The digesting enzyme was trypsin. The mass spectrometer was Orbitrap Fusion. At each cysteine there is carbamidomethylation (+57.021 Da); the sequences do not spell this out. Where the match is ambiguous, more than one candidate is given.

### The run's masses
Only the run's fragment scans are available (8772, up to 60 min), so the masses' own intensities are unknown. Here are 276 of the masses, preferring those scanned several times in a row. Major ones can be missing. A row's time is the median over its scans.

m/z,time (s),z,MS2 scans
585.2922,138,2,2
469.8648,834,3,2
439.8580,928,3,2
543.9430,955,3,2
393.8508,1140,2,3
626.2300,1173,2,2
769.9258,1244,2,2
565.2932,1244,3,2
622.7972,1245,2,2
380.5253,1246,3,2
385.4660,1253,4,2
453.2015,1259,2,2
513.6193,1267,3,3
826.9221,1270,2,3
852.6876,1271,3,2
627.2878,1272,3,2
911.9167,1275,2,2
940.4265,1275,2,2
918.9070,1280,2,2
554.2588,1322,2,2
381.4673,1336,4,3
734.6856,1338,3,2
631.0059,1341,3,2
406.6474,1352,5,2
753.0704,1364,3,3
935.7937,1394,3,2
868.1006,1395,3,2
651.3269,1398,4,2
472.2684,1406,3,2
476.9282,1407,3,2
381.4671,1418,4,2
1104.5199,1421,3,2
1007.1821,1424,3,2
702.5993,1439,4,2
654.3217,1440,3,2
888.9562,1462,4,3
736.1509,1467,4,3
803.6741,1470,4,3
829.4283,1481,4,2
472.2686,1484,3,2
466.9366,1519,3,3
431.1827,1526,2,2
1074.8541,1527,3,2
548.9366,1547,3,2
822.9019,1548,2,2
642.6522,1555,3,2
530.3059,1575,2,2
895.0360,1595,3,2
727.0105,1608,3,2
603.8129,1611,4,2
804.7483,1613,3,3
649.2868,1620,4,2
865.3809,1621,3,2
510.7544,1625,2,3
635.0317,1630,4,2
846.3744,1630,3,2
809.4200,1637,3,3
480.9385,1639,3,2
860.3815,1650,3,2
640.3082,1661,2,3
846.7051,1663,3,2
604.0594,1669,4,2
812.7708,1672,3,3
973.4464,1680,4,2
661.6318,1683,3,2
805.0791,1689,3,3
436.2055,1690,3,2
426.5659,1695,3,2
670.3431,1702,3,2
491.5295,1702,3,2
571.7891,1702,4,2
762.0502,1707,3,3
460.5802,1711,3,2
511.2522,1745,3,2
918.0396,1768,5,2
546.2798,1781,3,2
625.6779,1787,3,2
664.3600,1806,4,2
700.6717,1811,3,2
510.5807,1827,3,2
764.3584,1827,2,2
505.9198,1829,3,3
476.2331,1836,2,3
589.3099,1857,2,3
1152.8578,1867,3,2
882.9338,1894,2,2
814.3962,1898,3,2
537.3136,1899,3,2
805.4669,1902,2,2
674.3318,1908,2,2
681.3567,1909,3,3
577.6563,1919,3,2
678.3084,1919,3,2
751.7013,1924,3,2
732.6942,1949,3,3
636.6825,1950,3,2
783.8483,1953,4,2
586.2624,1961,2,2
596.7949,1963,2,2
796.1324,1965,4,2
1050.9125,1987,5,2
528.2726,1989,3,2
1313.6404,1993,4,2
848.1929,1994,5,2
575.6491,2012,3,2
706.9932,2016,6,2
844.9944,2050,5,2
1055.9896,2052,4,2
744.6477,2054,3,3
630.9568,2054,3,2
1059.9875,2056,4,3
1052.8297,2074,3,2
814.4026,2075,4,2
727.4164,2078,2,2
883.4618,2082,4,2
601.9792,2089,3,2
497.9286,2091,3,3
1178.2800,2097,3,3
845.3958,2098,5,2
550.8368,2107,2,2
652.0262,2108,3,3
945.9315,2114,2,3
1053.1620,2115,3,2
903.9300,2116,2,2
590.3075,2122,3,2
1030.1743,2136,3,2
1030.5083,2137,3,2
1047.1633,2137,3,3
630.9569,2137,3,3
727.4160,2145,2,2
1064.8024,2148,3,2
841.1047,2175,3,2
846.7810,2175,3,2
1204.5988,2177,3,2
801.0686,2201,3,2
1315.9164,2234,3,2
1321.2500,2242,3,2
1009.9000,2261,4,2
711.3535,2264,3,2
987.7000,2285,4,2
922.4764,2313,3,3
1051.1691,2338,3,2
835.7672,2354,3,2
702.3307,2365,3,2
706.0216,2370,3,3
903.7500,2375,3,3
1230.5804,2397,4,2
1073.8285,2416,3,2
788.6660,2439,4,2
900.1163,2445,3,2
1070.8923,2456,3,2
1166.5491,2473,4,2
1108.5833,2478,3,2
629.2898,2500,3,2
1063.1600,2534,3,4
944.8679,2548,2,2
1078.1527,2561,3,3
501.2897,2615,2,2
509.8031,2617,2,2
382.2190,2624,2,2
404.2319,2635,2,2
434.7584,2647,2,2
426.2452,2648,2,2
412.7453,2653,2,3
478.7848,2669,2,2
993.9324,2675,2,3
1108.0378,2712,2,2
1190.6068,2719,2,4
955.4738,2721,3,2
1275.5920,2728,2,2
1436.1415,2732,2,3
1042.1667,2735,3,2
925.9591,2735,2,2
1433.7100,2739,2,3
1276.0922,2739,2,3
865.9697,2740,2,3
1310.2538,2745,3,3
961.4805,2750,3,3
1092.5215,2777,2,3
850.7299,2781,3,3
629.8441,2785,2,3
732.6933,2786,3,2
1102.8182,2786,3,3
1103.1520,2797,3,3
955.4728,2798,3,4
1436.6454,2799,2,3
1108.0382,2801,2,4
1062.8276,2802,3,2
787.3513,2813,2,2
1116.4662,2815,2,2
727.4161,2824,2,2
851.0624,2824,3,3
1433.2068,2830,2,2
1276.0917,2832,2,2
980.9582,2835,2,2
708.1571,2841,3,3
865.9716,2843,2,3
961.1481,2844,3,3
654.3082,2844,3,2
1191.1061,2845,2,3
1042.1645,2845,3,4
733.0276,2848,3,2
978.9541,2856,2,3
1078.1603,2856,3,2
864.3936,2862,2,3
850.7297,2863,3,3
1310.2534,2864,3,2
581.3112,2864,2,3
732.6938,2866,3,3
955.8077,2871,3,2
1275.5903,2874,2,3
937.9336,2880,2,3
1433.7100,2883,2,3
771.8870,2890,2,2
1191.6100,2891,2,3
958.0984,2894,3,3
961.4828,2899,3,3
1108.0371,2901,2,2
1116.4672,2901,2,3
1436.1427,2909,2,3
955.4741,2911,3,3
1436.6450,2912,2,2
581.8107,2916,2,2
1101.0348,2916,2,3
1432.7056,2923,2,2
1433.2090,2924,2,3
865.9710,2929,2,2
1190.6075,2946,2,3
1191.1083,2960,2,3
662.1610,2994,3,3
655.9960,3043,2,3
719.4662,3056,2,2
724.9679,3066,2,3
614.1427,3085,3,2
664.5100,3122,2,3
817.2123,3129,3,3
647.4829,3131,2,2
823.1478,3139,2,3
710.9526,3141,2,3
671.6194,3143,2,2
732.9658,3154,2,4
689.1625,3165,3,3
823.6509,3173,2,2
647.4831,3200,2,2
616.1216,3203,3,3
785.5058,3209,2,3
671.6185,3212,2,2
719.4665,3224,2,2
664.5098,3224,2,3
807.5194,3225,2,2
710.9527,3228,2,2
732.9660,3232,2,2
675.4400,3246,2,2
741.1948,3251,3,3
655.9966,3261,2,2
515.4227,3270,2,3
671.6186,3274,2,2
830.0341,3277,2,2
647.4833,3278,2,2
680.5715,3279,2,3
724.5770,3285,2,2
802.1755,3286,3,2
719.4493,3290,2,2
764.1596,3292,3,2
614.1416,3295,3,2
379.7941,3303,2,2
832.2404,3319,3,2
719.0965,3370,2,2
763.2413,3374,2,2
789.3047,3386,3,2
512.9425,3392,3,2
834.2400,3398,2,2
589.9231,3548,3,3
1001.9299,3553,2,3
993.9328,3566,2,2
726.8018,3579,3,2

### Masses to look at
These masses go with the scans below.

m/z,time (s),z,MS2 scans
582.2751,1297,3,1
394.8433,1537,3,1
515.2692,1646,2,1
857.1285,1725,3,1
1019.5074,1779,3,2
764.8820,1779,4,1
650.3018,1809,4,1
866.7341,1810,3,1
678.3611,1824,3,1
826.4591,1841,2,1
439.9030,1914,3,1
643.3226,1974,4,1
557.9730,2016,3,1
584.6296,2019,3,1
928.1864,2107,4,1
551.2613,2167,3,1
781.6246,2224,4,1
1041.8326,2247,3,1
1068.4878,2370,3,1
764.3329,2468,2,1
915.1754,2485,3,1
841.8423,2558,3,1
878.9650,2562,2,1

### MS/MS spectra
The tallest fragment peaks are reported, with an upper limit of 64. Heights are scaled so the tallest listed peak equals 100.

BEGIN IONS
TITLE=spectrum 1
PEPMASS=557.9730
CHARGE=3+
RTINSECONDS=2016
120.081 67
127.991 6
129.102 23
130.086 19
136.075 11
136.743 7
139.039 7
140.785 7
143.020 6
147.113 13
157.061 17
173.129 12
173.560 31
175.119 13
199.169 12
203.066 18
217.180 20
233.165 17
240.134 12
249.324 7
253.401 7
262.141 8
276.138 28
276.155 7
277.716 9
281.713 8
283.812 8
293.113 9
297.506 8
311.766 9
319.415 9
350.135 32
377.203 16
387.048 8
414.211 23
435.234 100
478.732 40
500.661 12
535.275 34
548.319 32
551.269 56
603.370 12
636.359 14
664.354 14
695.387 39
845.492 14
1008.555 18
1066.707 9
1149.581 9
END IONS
Annotated peaks: y1 (147.113), y2 (276.155), y3 (377.203), y5 (603.370), y7 (845.492), y8 (1008.555), b3 (414.211), b4 (551.269), b4^2 (276.138), b5 (664.354), b7^2 (478.732), b8^2 (535.275), y1-18 (129.102), y1-17 (130.086), a5 (636.359), Imm-Y (136.075)
Possible sequences:
#1 RQEHIYELILTEK (prob. 99%)

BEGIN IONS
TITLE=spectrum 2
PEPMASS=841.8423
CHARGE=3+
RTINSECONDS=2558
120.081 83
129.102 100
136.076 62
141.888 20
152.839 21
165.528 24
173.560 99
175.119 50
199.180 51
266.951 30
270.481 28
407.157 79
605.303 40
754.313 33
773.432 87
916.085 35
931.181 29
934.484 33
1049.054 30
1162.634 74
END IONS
Annotated peaks: none made
Possible sequences: not identified

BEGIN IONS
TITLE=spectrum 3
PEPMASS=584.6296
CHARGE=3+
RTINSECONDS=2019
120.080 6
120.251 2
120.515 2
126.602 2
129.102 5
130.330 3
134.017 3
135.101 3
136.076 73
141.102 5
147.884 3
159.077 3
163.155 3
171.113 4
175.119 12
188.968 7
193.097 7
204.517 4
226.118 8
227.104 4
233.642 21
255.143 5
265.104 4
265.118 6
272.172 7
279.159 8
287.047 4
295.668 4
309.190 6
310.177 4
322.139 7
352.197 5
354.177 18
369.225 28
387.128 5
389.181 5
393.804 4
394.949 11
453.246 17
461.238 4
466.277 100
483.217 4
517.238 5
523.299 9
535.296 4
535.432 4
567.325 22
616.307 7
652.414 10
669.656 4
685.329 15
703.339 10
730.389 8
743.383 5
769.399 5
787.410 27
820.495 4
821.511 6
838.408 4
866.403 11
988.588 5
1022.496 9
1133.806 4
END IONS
Annotated peaks: y1 (175.119), y2 (272.172), y3 (369.225), y4 (466.277), y4^2 (233.642), y5 (567.325), y6 (730.389), y7 (787.410), b3 (389.181), b4 (517.238), b5 (616.307), b6 (703.339), b7 (866.403), b9 (1022.496), y2-17 (255.143), y3-17 (352.197), y7-18 (769.399), b6-18 (685.329), a7 (838.408), int. PQ (226.118), int. YT (265.118), int. GYT (322.139), int. PQQ (354.177), int. PQQV (453.246), Imm-Y (136.076)
Possible sequences:
#1 YPQQVSYVGYTPPPR (prob. 99%)

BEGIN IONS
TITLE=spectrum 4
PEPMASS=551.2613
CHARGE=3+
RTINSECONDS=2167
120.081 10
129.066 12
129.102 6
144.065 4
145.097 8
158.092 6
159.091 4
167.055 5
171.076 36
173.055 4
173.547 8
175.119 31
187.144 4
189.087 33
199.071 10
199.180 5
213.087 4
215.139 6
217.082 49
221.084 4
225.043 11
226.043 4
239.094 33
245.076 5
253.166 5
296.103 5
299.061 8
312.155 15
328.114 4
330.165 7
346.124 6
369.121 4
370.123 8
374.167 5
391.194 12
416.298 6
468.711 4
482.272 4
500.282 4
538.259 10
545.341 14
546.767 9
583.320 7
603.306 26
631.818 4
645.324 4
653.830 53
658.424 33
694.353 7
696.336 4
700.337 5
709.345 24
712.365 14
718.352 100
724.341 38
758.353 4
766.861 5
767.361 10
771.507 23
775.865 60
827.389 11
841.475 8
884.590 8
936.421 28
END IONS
Annotated peaks: y1 (175.119), y3 (391.194), y4 (538.259), y5 (724.341), y7 (936.421), y7^2 (468.711), y8^2 (546.767), y9^2 (603.306), y10^2 (653.830), y11^2 (718.352), y12^2 (775.865), b2 (217.082), b3 (346.124), y1-17 (158.092), y3-17 (374.167), y11-18^2 (709.345), y12-18^2 (766.861), b2-18 (199.071), b3-18 (328.114), a2 (189.087), int. TL-28 (187.144), int. PD (213.087), int. TL (215.139), int. DE (245.076), int. LRPD (482.272), int. ETLR (500.282), Imm-F (120.081), Imm-W (159.091)
Possible sequences:
#1 TDETLRPDWFSER (prob. 99%)

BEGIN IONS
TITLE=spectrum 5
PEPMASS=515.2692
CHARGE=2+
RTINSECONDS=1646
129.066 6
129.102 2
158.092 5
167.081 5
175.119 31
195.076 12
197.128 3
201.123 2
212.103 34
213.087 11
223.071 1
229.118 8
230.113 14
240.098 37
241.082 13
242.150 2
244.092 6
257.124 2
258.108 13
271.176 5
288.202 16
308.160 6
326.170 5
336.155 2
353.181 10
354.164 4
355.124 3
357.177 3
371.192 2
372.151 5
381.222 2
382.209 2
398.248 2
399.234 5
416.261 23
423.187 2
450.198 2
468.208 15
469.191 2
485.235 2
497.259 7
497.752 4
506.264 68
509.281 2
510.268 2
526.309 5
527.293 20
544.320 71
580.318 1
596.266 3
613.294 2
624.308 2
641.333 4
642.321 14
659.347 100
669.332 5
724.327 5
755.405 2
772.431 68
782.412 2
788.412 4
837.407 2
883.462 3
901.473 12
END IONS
Annotated peaks: y1 (175.119), y2 (288.202), y3 (416.261), y4 (544.320), y5 (659.347), y6 (772.431), y7 (901.473), b2 (258.108), b3 (371.192), y1-17 (158.092), y2-17 (271.176), y3-18 (398.248), y3-17 (399.234), y4-18 (526.309), y4-17 (527.293), y5-18 (641.333), y5-17 (642.321), y6-17 (755.405), y7-18 (883.462), b2-18 (240.098), b2-17 (241.082), b3-18 (353.181), b3-17 (354.164), b4-18 (468.208), b4-17 (469.191), b5-18 (596.266), b6-18 (724.327), b7-18 (837.407), a2 (230.113), precursor-18^2 (506.264), int. ID-28 (201.123), int. ID (229.118), int. QL (242.150), int. DQ (244.092), int. QQ (257.124), int. IDQ (357.177), int. DQQ (372.151), int. IDQQ (485.235)
Possible sequences:
#1 QEIDQQLR (prob. 99%)

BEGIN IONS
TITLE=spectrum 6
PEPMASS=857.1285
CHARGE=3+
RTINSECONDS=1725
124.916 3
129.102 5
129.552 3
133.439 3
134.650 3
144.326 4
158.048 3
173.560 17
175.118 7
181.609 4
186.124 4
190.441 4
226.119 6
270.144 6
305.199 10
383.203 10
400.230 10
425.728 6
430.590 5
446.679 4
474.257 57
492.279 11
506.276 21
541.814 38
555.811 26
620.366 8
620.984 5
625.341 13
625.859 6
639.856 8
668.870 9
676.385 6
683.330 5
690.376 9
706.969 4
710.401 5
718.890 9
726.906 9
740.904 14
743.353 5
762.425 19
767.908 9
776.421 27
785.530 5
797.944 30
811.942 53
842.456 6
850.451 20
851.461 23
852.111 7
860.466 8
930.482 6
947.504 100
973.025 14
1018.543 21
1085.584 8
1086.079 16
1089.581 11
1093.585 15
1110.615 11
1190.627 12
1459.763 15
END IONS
Annotated peaks: y1 (175.118), y3 (400.230), y5 (625.341), y7 (850.451), y7^2 (425.728), y8 (947.504), y8^2 (474.257), y9 (1018.543), y10 (1089.581), y11 (1190.627), y14 (1459.763), b9^2 (506.276), b10 (1110.615), b10^2 (555.811), b12^2 (639.856), b13^2 (690.376), b14^2 (740.904), b15^2 (776.421), b16^2 (811.942), b17^2 (860.466), b19^2 (973.025), b21^2 (1085.584), y3-17 (383.203), y8-17 (930.482), b5-17 (620.366), b10-17 (1093.585), b15-17^2 (767.908), precursor-17^3 (851.461), int. QP (226.119), int. PAT (270.144), b21^2 M+1 (1086.079)
Possible sequences:
#1 RRQPVPGGYVPATTAAPPQPQPQR (prob. 90%)

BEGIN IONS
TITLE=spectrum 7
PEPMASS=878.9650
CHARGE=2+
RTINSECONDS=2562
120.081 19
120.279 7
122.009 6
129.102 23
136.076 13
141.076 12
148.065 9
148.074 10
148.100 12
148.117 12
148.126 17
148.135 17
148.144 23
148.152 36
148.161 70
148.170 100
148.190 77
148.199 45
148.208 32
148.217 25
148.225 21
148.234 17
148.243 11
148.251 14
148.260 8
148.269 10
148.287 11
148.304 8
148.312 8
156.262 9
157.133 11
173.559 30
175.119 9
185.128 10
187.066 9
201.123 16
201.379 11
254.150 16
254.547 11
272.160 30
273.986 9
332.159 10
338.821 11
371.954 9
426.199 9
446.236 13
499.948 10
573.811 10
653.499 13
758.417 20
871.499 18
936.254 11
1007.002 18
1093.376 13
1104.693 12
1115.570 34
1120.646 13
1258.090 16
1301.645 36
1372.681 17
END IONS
Annotated peaks: y1 (175.119), y4 (446.236), y7 (758.417), y8 (871.499), y10 (1115.570), y11 (1301.645), y12 (1372.681), b2 (185.128), b3 (272.160), b3-18 (254.150), a2 (157.133)
Possible sequences:
#1 ALSLAWDELQALAAER (prob. 99%)

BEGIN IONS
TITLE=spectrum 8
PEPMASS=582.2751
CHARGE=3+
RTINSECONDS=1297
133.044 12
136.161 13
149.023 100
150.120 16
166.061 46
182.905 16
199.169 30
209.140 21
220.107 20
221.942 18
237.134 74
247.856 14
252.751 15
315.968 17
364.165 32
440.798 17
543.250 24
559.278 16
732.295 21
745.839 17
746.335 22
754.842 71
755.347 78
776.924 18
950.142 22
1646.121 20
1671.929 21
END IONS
Annotated peaks: y3 (364.165), y6 (732.295), y13^2 (754.842), b2 (237.134), y13-18^2 (745.839), y13-17^2 (746.335), a2 (209.140), Imm-C(cam) (133.044), y13^2 M+1 (755.347)
Possible sequences:
#1 VHTGERPHVCAHCGK (prob. 60%)

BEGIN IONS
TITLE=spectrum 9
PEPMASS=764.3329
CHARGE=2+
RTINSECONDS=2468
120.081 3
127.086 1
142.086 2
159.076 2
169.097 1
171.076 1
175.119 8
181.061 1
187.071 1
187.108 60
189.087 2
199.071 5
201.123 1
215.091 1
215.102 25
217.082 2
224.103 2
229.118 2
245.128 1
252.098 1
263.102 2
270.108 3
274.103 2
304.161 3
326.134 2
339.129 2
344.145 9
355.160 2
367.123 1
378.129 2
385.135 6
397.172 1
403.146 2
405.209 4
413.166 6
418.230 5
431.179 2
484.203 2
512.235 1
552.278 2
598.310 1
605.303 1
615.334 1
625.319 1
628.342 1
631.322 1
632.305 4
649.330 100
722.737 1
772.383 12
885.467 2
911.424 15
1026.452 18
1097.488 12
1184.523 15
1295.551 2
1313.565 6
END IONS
Annotated peaks: y1 (175.119), y2 (304.161), y3 (405.209), y4 (552.278), y5 (649.330), y7 (911.424), y8 (1026.452), y9 (1097.488), y10 (1184.523), y11 (1313.565), b2 (215.102), b3 (344.145), b4 (431.179), y5-18 (631.322), y5-17 (632.305), y11-18 (1295.551), b3-18 (326.134), b4-18 (413.166), b5-18 (484.203), a2 (187.108), int. SA (159.076), int. AD (187.071), int. ES-28 (189.087), int. ES-18 (199.071), int. VE-28 (201.123), int. ES (217.082), int. VE (229.118), int. PF (245.128), int. DF (263.102), int. SAD (274.103), int. DFD (378.129), int. ESAD (403.146), Imm-F (120.081)
Possible sequences:
#1 DVESADFDPFTER (prob. 99%)

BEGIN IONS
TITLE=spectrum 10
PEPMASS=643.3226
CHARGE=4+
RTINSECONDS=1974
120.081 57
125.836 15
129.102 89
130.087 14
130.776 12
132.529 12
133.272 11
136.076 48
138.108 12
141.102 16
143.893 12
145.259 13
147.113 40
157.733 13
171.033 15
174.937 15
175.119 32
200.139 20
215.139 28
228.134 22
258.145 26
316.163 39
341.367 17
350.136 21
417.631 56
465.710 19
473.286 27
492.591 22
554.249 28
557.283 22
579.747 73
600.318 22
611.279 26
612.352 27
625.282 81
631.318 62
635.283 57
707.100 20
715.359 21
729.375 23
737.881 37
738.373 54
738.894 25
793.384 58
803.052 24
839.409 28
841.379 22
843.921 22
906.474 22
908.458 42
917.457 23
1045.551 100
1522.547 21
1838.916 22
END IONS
Annotated peaks: y1 (147.113), y4 (554.249), y5 (625.282), y6 (738.373), y7 (839.409), b9^2 (600.318), b11^2 (737.881), y1-18 (129.102), y1-17 (130.087), y2-18 (258.145), b8-17 (1045.551), b11-17^2 (729.375), int. ADY (350.136), Imm-F (120.081), Imm-Y (136.076)
Possible sequences:
#1 KFRPELYQHFQQETIADYEK (prob. 90%)

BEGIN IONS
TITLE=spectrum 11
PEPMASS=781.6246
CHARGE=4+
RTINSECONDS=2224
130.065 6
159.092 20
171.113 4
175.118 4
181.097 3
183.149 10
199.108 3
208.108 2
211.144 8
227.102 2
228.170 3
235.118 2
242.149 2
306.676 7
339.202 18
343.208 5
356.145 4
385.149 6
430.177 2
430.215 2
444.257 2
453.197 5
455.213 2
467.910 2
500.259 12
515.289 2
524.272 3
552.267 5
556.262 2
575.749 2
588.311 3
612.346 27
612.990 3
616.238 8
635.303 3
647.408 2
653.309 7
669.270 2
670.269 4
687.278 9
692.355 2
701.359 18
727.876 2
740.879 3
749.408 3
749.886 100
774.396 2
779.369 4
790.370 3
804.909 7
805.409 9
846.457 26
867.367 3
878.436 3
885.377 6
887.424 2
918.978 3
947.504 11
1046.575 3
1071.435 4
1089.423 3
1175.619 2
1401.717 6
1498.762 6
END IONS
Annotated peaks: y1 (175.118), y3 (343.208), y4 (444.257), y5 (515.289), y6 (612.346), y6^2 (306.676), y7 (749.408), y8 (846.457), y9 (947.504), y10 (1046.575), y11 (1175.619), y11^2 (588.311), y13 (1401.717), y13^2 (701.359), y13^3 (467.910), y14 (1498.762), y14^2 (749.886), y14^3 (500.259), y17^2 (918.978), y17^3 (612.990), b11 (1089.423), y13-18^2 (692.355), y14-18^2 (740.879), y15-18^2 (804.909), y15-17^2 (805.409), b3-18 (385.149), b6-18 (670.269), int. PT-28 (171.113), int. PT-18 (181.097), int. PL-28 (183.149), int. PT (199.108), int. PL (211.144), int. PE (227.102), int. PH (235.118), int. LQ (242.149), int. PLQ (339.202), int. PEE (356.145), int. PGMGS (430.177), int. PPEE (453.197), int. PEEV (455.213), int. PPEEV (552.267), int. PEEVT (556.262), int. PPEEVT (653.309), Imm-W (159.092)
Possible sequences:
#1 ESWPGMGSGEAPTPLQPPEEVTPHPATPAR (prob. 90%)

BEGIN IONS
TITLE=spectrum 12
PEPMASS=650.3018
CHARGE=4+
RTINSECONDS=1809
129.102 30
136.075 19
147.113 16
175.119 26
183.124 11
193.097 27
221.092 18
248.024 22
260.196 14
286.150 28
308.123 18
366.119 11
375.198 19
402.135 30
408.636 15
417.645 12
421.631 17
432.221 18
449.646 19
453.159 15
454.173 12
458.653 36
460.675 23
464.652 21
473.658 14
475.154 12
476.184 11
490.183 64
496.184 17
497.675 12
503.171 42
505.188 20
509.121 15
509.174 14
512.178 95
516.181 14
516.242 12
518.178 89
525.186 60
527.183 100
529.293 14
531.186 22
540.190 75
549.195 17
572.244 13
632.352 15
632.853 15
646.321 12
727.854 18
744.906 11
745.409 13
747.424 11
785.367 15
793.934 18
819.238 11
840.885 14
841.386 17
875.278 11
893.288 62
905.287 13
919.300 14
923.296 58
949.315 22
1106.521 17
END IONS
Annotated peaks: y1 (147.113), y2 (260.196), y7 (747.424), y10 (1106.521), y12^2 (646.321), y13^2 (727.854), y14^2 (785.367), y1-18 (129.102), y15-17^2 (840.885), Imm-Y (136.075), y15-17^2 M+1 (841.386)
Possible sequences:
#1 EKEPMANTQDYGKDEDSSEALLK (prob. 90%)

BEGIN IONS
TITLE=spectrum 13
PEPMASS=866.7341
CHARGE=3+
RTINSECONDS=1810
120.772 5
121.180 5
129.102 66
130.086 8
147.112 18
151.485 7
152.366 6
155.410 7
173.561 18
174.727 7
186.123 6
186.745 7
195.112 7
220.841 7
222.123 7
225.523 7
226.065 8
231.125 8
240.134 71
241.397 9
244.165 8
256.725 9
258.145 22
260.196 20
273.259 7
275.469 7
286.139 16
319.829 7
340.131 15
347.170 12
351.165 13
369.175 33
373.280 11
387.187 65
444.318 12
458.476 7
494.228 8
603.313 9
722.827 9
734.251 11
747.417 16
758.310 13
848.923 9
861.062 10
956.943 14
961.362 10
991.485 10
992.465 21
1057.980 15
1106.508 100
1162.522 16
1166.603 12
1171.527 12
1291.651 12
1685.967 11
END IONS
Same neutral mass as scan 12, at another charge and at about the same time. Shared peaks include scan 12's y1, y2, y7 and y10.
Annotated peaks: y1 (147.112), y2 (260.196), y3 (373.280), y4 (444.318), y7 (747.417), y9 (991.485), y10 (1106.508), y12 (1291.651), y17^2 (956.943), y18^2 (992.465), y19^2 (1057.980), b2 (258.145), b3 (387.187), y1-18 (129.102), y1-17 (130.086), y21-17^2 (1162.522), b2-18 (240.134), b3-18 (369.175), precursor-17^3 (861.062), int. GK (186.123)
Possible sequences:
#1 EKEPMANTQDYGKDEDSSEALLK (prob. 99%)

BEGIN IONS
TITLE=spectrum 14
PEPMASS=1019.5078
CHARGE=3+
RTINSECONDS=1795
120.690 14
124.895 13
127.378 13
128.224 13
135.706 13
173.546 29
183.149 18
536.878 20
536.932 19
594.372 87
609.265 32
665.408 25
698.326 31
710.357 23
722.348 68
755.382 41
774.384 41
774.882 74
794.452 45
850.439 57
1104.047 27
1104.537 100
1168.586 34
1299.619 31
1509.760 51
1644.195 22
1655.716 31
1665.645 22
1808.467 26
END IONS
Annotated peaks: y5 (594.372), y6 (665.408), y7 (794.452), y12 (1299.619), y14 (1509.760), y14^2 (755.382), y20^2 (1104.047), b6 (609.265), b7 (722.348), b8 (850.439), b13^2 (710.357), b14^2 (774.384), int. PPNNFQ (698.326), b14^2 M+1 (774.882)
Possible sequences:
#1 APTSHDLKPPNNFQPISESSDEAPPPRK (prob. 90%)

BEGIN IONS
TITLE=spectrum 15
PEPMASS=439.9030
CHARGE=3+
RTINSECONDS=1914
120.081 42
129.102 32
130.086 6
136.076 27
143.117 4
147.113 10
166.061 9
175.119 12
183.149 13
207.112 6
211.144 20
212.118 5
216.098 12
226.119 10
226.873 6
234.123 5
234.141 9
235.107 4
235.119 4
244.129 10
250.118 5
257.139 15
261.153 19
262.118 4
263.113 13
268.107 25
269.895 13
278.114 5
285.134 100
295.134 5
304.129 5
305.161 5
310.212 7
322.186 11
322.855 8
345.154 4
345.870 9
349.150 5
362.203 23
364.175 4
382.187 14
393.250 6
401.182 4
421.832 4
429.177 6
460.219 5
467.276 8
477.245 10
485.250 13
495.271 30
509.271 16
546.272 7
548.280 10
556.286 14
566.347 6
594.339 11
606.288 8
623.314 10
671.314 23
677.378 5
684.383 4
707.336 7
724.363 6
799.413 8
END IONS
Annotated peaks: y1 (147.113), y2 (261.153), y3 (362.203), y4 (509.271), y5 (623.314), y6 (724.363), b2 (285.134), b3 (382.187), b4 (495.271), b5 (594.339), y1-18 (129.102), y1-17 (130.086), y2-17 (244.129), y5-17 (606.288), y6-17 (707.336), b3-18 (364.175), b6-18 (677.378), a2 (257.139), a4 (467.276), a5 (566.347), int. PL-28 (183.149), int. PL (211.144), int. TN (216.098), int. NF-28 (234.123), int. HP (235.119), int. NF (262.118), int. PLV (310.212), Imm-F (120.081)
Possible sequences:
#1 FHPLVTNFTNK (prob. 99%)
Another precursor seems to contribute: KANYAVDAYFR (3+), giving y1 (175.119), y2 (322.186), b4 (477.245), y3 (485.250), b5 (548.280), y4 (556.286), y5 (671.314)

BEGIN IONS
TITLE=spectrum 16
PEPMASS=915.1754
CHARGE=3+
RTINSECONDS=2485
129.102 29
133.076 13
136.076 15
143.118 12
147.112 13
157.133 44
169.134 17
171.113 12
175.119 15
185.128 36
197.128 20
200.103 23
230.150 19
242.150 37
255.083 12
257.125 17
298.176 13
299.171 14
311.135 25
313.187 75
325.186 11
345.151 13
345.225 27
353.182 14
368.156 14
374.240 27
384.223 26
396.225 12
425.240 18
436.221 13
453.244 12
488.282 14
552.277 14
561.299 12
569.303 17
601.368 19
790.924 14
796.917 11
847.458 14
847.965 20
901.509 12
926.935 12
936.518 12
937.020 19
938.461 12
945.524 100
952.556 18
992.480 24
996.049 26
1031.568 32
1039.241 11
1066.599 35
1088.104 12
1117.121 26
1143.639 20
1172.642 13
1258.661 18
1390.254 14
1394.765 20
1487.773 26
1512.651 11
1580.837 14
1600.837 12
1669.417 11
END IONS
Annotated peaks: y1 (147.112), y4 (374.240), y5 (488.282), y6 (601.368), y9 (952.556), y10 (1066.599), y13 (1394.765), y15 (1580.837), y15^2 (790.924), y16^2 (847.458), y18^2 (945.524), y19^2 (996.049), y20^2 (1031.568), y21^2 (1088.104), b2 (185.128), b3 (313.187), b4 (384.223), b6 (569.303), y1-18 (129.102), y18-18^2 (936.518), y18-17^2 (937.020), b6-17 (552.277), a2 (157.133), int. GI-28 (143.118), int. PV-28 (169.134), int. GI (171.113), int. PV (197.128), int. QA (200.103), int. LQ (242.150), int. AQG (257.125), int. TPV (298.176), int. QGI (299.171), int. PVID (425.240), y16^2 M+1 (847.965)
Possible sequences:
#1 ALQAQGIATPVIDASQLNHTILNGGLK (prob. 99%)

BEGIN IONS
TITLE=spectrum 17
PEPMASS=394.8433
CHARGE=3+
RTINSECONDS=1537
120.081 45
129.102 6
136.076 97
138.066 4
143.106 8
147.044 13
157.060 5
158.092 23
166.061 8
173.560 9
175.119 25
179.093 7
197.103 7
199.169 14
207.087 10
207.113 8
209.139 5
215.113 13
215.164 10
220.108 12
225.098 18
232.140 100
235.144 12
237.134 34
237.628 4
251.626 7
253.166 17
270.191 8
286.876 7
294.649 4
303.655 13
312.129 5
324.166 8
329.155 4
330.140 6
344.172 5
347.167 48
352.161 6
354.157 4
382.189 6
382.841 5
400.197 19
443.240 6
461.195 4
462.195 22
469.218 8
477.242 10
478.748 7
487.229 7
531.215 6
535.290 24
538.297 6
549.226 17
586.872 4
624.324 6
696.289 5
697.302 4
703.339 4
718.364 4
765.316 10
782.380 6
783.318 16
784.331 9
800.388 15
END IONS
Annotated peaks: y1 (175.119), y2 (232.140), y3 (347.167), y4 (462.195), y5 (549.226), y6 (696.289), b3 (400.197), b4 (487.229), y1-17 (158.092), y2-17 (215.113), y3-18 (329.155), y3-17 (330.140), y5-18 (531.215), y7-18 (765.316), b3-18 (382.189), b4-18 (469.218), b6-18^2 (352.161), a2 (235.144), int. HS-28 (197.103), int. HS-18 (207.087), int. VH-28 (209.139), int. HS (225.098), int. VH (237.134), int. VHS (324.166), Imm-F (120.081), Imm-Y (136.076)
Possible sequences:
#1 YVHSFSDDGR (prob. 99%)

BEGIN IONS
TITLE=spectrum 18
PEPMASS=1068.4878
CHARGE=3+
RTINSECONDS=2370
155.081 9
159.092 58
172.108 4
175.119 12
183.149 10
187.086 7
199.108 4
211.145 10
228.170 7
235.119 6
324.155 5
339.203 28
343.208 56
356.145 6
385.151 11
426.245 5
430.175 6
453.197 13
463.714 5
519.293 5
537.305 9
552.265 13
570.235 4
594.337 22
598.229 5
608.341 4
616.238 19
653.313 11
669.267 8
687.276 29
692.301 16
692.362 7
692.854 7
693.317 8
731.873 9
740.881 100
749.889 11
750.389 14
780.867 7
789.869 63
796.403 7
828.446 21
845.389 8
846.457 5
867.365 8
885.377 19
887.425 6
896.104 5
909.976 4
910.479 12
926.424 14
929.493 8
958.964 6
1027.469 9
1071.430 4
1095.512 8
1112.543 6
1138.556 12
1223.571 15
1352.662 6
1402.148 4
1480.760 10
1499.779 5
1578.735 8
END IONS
Relative to scan 11, the neutral mass is about 79.97 Da heavier. The peaks in common include scan 11's y1 and y3. Shifted by that mass, divided by the ion's charge: scan 11's y8 to 926.424, y9 to 1027.469, y14 to 1578.735, y14^2 to 789.869, y17^2 to 958.964.
Annotated peaks: y1 (175.119), y3 (343.208), y3^2 (172.108), y8 (926.424), y8^2 (463.714), y9 (1027.469), y14 (1578.735), y14^2 (789.869), y17^2 (958.964), y4-98 (426.245), y6-98 (594.337), y8-98 (828.446), y9-98 (929.493), y14-98 (1480.760), y14-98^2 (740.881), y14-18^2 (780.867), y15-17^2 (845.389), y17-98^2 (909.976), b3-18 (385.151), int. PG (155.081), int. PL-28 (183.149), int. PT (199.108), int. PL (211.145), int. PH (235.119), int. PPE (324.155), int. PLQ (339.203), int. PEE (356.145), int. PGMGS (430.175), int. PPEE (453.197), int. PTPLQ (537.305), int. PPEEV (552.265), int. PPEEVT (653.313), Imm-W (159.092)
Possible sequences:
#1 ESWPGMGSGEAPTPLQPPEEVTPHPAT(ph)PAR (prob. 90%)

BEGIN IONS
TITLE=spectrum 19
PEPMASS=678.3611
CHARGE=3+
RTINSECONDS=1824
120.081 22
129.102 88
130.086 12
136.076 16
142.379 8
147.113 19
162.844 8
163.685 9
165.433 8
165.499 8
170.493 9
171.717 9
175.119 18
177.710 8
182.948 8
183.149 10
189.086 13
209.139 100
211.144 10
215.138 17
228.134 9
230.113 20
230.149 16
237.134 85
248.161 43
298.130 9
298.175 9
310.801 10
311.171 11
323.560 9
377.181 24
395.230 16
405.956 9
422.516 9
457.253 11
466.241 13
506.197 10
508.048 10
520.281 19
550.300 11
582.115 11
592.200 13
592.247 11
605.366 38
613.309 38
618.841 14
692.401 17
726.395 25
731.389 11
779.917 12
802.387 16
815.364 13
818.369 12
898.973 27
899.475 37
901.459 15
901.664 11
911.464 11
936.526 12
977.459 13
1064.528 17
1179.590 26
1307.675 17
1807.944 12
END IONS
Annotated peaks: y1 (147.113), y2 (248.161), y3 (395.230), y5 (605.366), y6 (692.401), y10 (1179.590), y11 (1307.675), y15^2 (898.973), b2 (237.134), b4 (466.241), b5 (613.309), b6 (726.395), y1-18 (129.102), y1-17 (130.086), y2-18 (230.149), a2 (209.139), int. PL-28 (183.149), int. PL (211.144), int. TQ (230.113), int. SPL (298.175), int. TQF (377.181), Imm-F (120.081), y15^2 M+1 (899.475)
Possible sequences:
#1 HVTQFIKDEDKSPLFTK (prob. 99%)

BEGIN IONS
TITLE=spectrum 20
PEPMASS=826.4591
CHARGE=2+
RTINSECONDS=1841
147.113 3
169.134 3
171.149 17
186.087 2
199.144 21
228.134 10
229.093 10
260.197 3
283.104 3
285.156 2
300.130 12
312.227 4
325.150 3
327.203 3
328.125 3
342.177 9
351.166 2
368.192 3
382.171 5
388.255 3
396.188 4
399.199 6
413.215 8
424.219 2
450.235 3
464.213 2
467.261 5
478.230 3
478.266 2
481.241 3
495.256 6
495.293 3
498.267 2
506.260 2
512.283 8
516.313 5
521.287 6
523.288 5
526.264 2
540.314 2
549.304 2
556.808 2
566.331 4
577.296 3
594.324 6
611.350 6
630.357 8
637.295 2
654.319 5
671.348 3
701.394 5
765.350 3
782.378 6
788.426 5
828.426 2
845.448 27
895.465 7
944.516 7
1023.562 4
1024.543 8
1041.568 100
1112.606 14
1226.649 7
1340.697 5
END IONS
Annotated peaks: y1 (147.113), y2 (260.197), y3 (388.255), y4 (516.313), y5 (630.357), y6 (701.394), y7 (788.426), y8 (845.448), y9 (944.516), y10 (1041.568), y10^2 (521.287), y11 (1112.606), y11^2 (556.808), y12 (1226.649), y13 (1340.697), b2 (199.144), b3 (312.227), b5 (540.314), b6 (611.350), y8-17 (828.426), y10-18 (1023.562), y10-17 (1024.543), y10-18^2 (512.283), b5-17 (523.288), b6-17 (594.324), a2 (171.149), int. NA (186.087), int. LN (228.134), int. NN (229.093), int. NNA (300.130), int. VLN (327.203), int. LNN (342.177), int. LNNA (413.215), int. PVGSAN (526.264)
Possible sequences:
#1 VVLNNAPVGSANQQIK (prob. 99%)

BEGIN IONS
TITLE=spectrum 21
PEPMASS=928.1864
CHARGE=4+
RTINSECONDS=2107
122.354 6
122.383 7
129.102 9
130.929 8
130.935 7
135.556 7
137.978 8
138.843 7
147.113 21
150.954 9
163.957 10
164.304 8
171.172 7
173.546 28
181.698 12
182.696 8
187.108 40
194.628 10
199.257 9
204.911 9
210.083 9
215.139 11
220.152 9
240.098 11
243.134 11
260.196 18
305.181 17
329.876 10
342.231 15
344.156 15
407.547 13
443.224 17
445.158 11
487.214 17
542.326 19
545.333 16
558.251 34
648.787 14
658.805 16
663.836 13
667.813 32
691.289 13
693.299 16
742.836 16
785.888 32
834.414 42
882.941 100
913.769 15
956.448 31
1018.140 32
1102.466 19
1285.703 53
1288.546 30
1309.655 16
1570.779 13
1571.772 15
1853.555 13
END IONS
Annotated peaks: y1 (147.113), y3 (305.181), y14 (1570.779), y14^2 (785.888), y15^2 (834.414), y16^2 (882.941), y28^3 (1018.140), b6 (487.214), b7 (558.251), y1-18 (129.102), a2 (187.108), y14 M+1 (1571.772)
Possible sequences:
#1 DVSGGAAVWGAAGDNHHNVEPPPPQVTHFNMVDASK with an M+1 precursor (prob. 60%)

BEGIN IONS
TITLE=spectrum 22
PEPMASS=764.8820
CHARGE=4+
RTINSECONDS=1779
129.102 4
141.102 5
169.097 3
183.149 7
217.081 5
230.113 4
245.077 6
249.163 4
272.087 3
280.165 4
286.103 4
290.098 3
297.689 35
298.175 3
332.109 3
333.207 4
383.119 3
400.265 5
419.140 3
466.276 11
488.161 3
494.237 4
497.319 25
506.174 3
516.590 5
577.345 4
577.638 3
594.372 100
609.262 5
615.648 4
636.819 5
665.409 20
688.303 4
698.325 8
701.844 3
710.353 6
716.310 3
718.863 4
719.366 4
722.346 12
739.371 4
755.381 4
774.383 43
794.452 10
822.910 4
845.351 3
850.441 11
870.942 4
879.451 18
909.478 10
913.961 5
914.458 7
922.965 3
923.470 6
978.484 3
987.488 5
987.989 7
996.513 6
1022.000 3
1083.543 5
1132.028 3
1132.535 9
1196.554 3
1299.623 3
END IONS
The same neutral mass as scan 14, at another charge and at about the same time. The peaks in common include that scan's b8, b13^2, b14^2, y5, y6, y7, y12 and y14^2.
Annotated peaks: y3 (400.265), y4 (497.319), y4^2 (249.163), y5 (594.372), y5^2 (297.689), y6 (665.409), y6^2 (333.207), y7 (794.452), y8 (909.478), y9 (996.513), y10 (1083.543), y12 (1299.623), y14^2 (755.381), b2 (169.097), b5 (494.237), b6 (609.262), b7 (722.346), b8 (850.441), b12^2 (636.819), b13^2 (710.353), b14^2 (774.383), b14^3 (516.590), b15^2 (822.910), b16^2 (879.451), b17^2 (922.965), b17^3 (615.648), b18^2 (987.488), b21^2 (1132.028), b22^2 (1196.554), y1-18 (129.102), y5-17 (577.345), b13-17^2 (701.844), b16-17^2 (870.942), b17-18^2 (913.961), b17-17^2 (914.458), b19-18^2 (1022.000), a2 (141.102), int. SE (217.081), int. DE (245.077), int. SSD-18 (272.087), int. PIS-18 (280.165), int. SSD (290.098), int. PIS (298.175), int. SDE (332.109), int. ESSD (419.140), int. PPNNFQ (698.325), b17^2 M+1 (923.470), b18^2 M+1 (987.989)
Possible sequences:
#1 APTSHDLKPPNNFQPISESSDEAPPPRK (prob. 99%)

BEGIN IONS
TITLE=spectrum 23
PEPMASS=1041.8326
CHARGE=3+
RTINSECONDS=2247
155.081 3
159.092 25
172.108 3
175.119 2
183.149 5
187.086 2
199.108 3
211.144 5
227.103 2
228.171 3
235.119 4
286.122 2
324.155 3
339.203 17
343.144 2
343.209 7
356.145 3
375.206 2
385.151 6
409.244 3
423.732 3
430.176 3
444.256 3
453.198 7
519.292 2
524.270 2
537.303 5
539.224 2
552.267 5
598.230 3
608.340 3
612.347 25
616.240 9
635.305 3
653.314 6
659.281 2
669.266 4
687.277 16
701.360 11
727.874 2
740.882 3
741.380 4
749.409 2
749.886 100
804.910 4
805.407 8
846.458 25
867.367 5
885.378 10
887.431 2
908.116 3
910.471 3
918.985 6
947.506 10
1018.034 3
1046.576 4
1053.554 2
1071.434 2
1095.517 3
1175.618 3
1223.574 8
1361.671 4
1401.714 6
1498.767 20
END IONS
The same neutral mass as scan 11, in a different charge state and at about the same time. Shared peaks include that scan's y9, y10, y11, y13, y13^2, y14, y14^2 and y17^2.
Annotated peaks: y1 (175.119), y3 (343.209), y3^2 (172.108), y4 (444.256), y6 (612.347), y7 (749.409), y7^2 (375.206), y8 (846.458), y8^2 (423.732), y9 (947.506), y10 (1046.576), y11 (1175.618), y13 (1401.714), y13^2 (701.360), y14 (1498.767), y14^2 (749.886), y17^2 (918.985), y19^2 (1018.034), y20^2 (1053.554), y14-18^2 (740.882), y14-17^2 (741.380), y15-18^2 (804.910), y15-17^2 (805.407), y17-17^2 (910.471), b3-18 (385.151), b5-18 (539.224), int. PG (155.081), int. PL-28 (183.149), int. PT (199.108), int. PL (211.144), int. PE (227.103), int. PH (235.119), int. PGM (286.122), int. PPE (324.155), int. PLQ (339.203), int. PGMG (343.144), int. PEE (356.145), int. PTPL (409.244), int. PGMGS (430.176), int. PPEE (453.198), int. PTPLQ (537.303), int. PPEEV (552.267), int. PPEEVT (653.314), Imm-W (159.092)
Possible sequences:
#1 ESWPGMGSGEAPTPLQPPEEVTPHPATPAR (prob. 90%)

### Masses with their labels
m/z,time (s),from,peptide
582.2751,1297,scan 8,VHTGERPHVCAHCGK (uncertain)
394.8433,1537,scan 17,YVHSFSDDGR
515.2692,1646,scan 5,QEIDQQLR
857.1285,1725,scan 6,RRQPVPGGYVPATTAAPPQPQPQR
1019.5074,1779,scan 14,APTSHDLKPPNNFQPISESSDEAPPPRK
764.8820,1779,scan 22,APTSHDLKPPNNFQPISESSDEAPPPRK
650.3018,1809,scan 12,EKEPMANTQDYGKDEDSSEALLK
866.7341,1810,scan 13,EKEPMANTQDYGKDEDSSEALLK
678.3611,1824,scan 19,HVTQFIKDEDKSPLFTK
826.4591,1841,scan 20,VVLNNAPVGSANQQIK
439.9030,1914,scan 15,FHPLVTNFTNK
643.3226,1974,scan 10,KFRPELYQHFQQETIADYEK
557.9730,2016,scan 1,RQEHIYELILTEK
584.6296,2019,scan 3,YPQQVSYVGYTPPPR
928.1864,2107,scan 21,DVSGGAAVWGAAGDNHHNVEPPPPQVTHFNMVDASK with an M+1 precursor (uncertain)
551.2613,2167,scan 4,TDETLRPDWFSER
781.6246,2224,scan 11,ESWPGMGSGEAPTPLQPPEEVTPHPATPAR
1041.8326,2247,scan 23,ESWPGMGSGEAPTPLQPPEEVTPHPATPAR
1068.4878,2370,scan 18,ESWPGMGSGEAPTPLQPPEEVTPHPAT(ph)PAR
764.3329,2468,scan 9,DVESADFDPFTER
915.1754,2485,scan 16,ALQAQGIATPVIDASQLNHTILNGGLK
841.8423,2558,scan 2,unlabelled
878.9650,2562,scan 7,ALSLAWDELQALAAER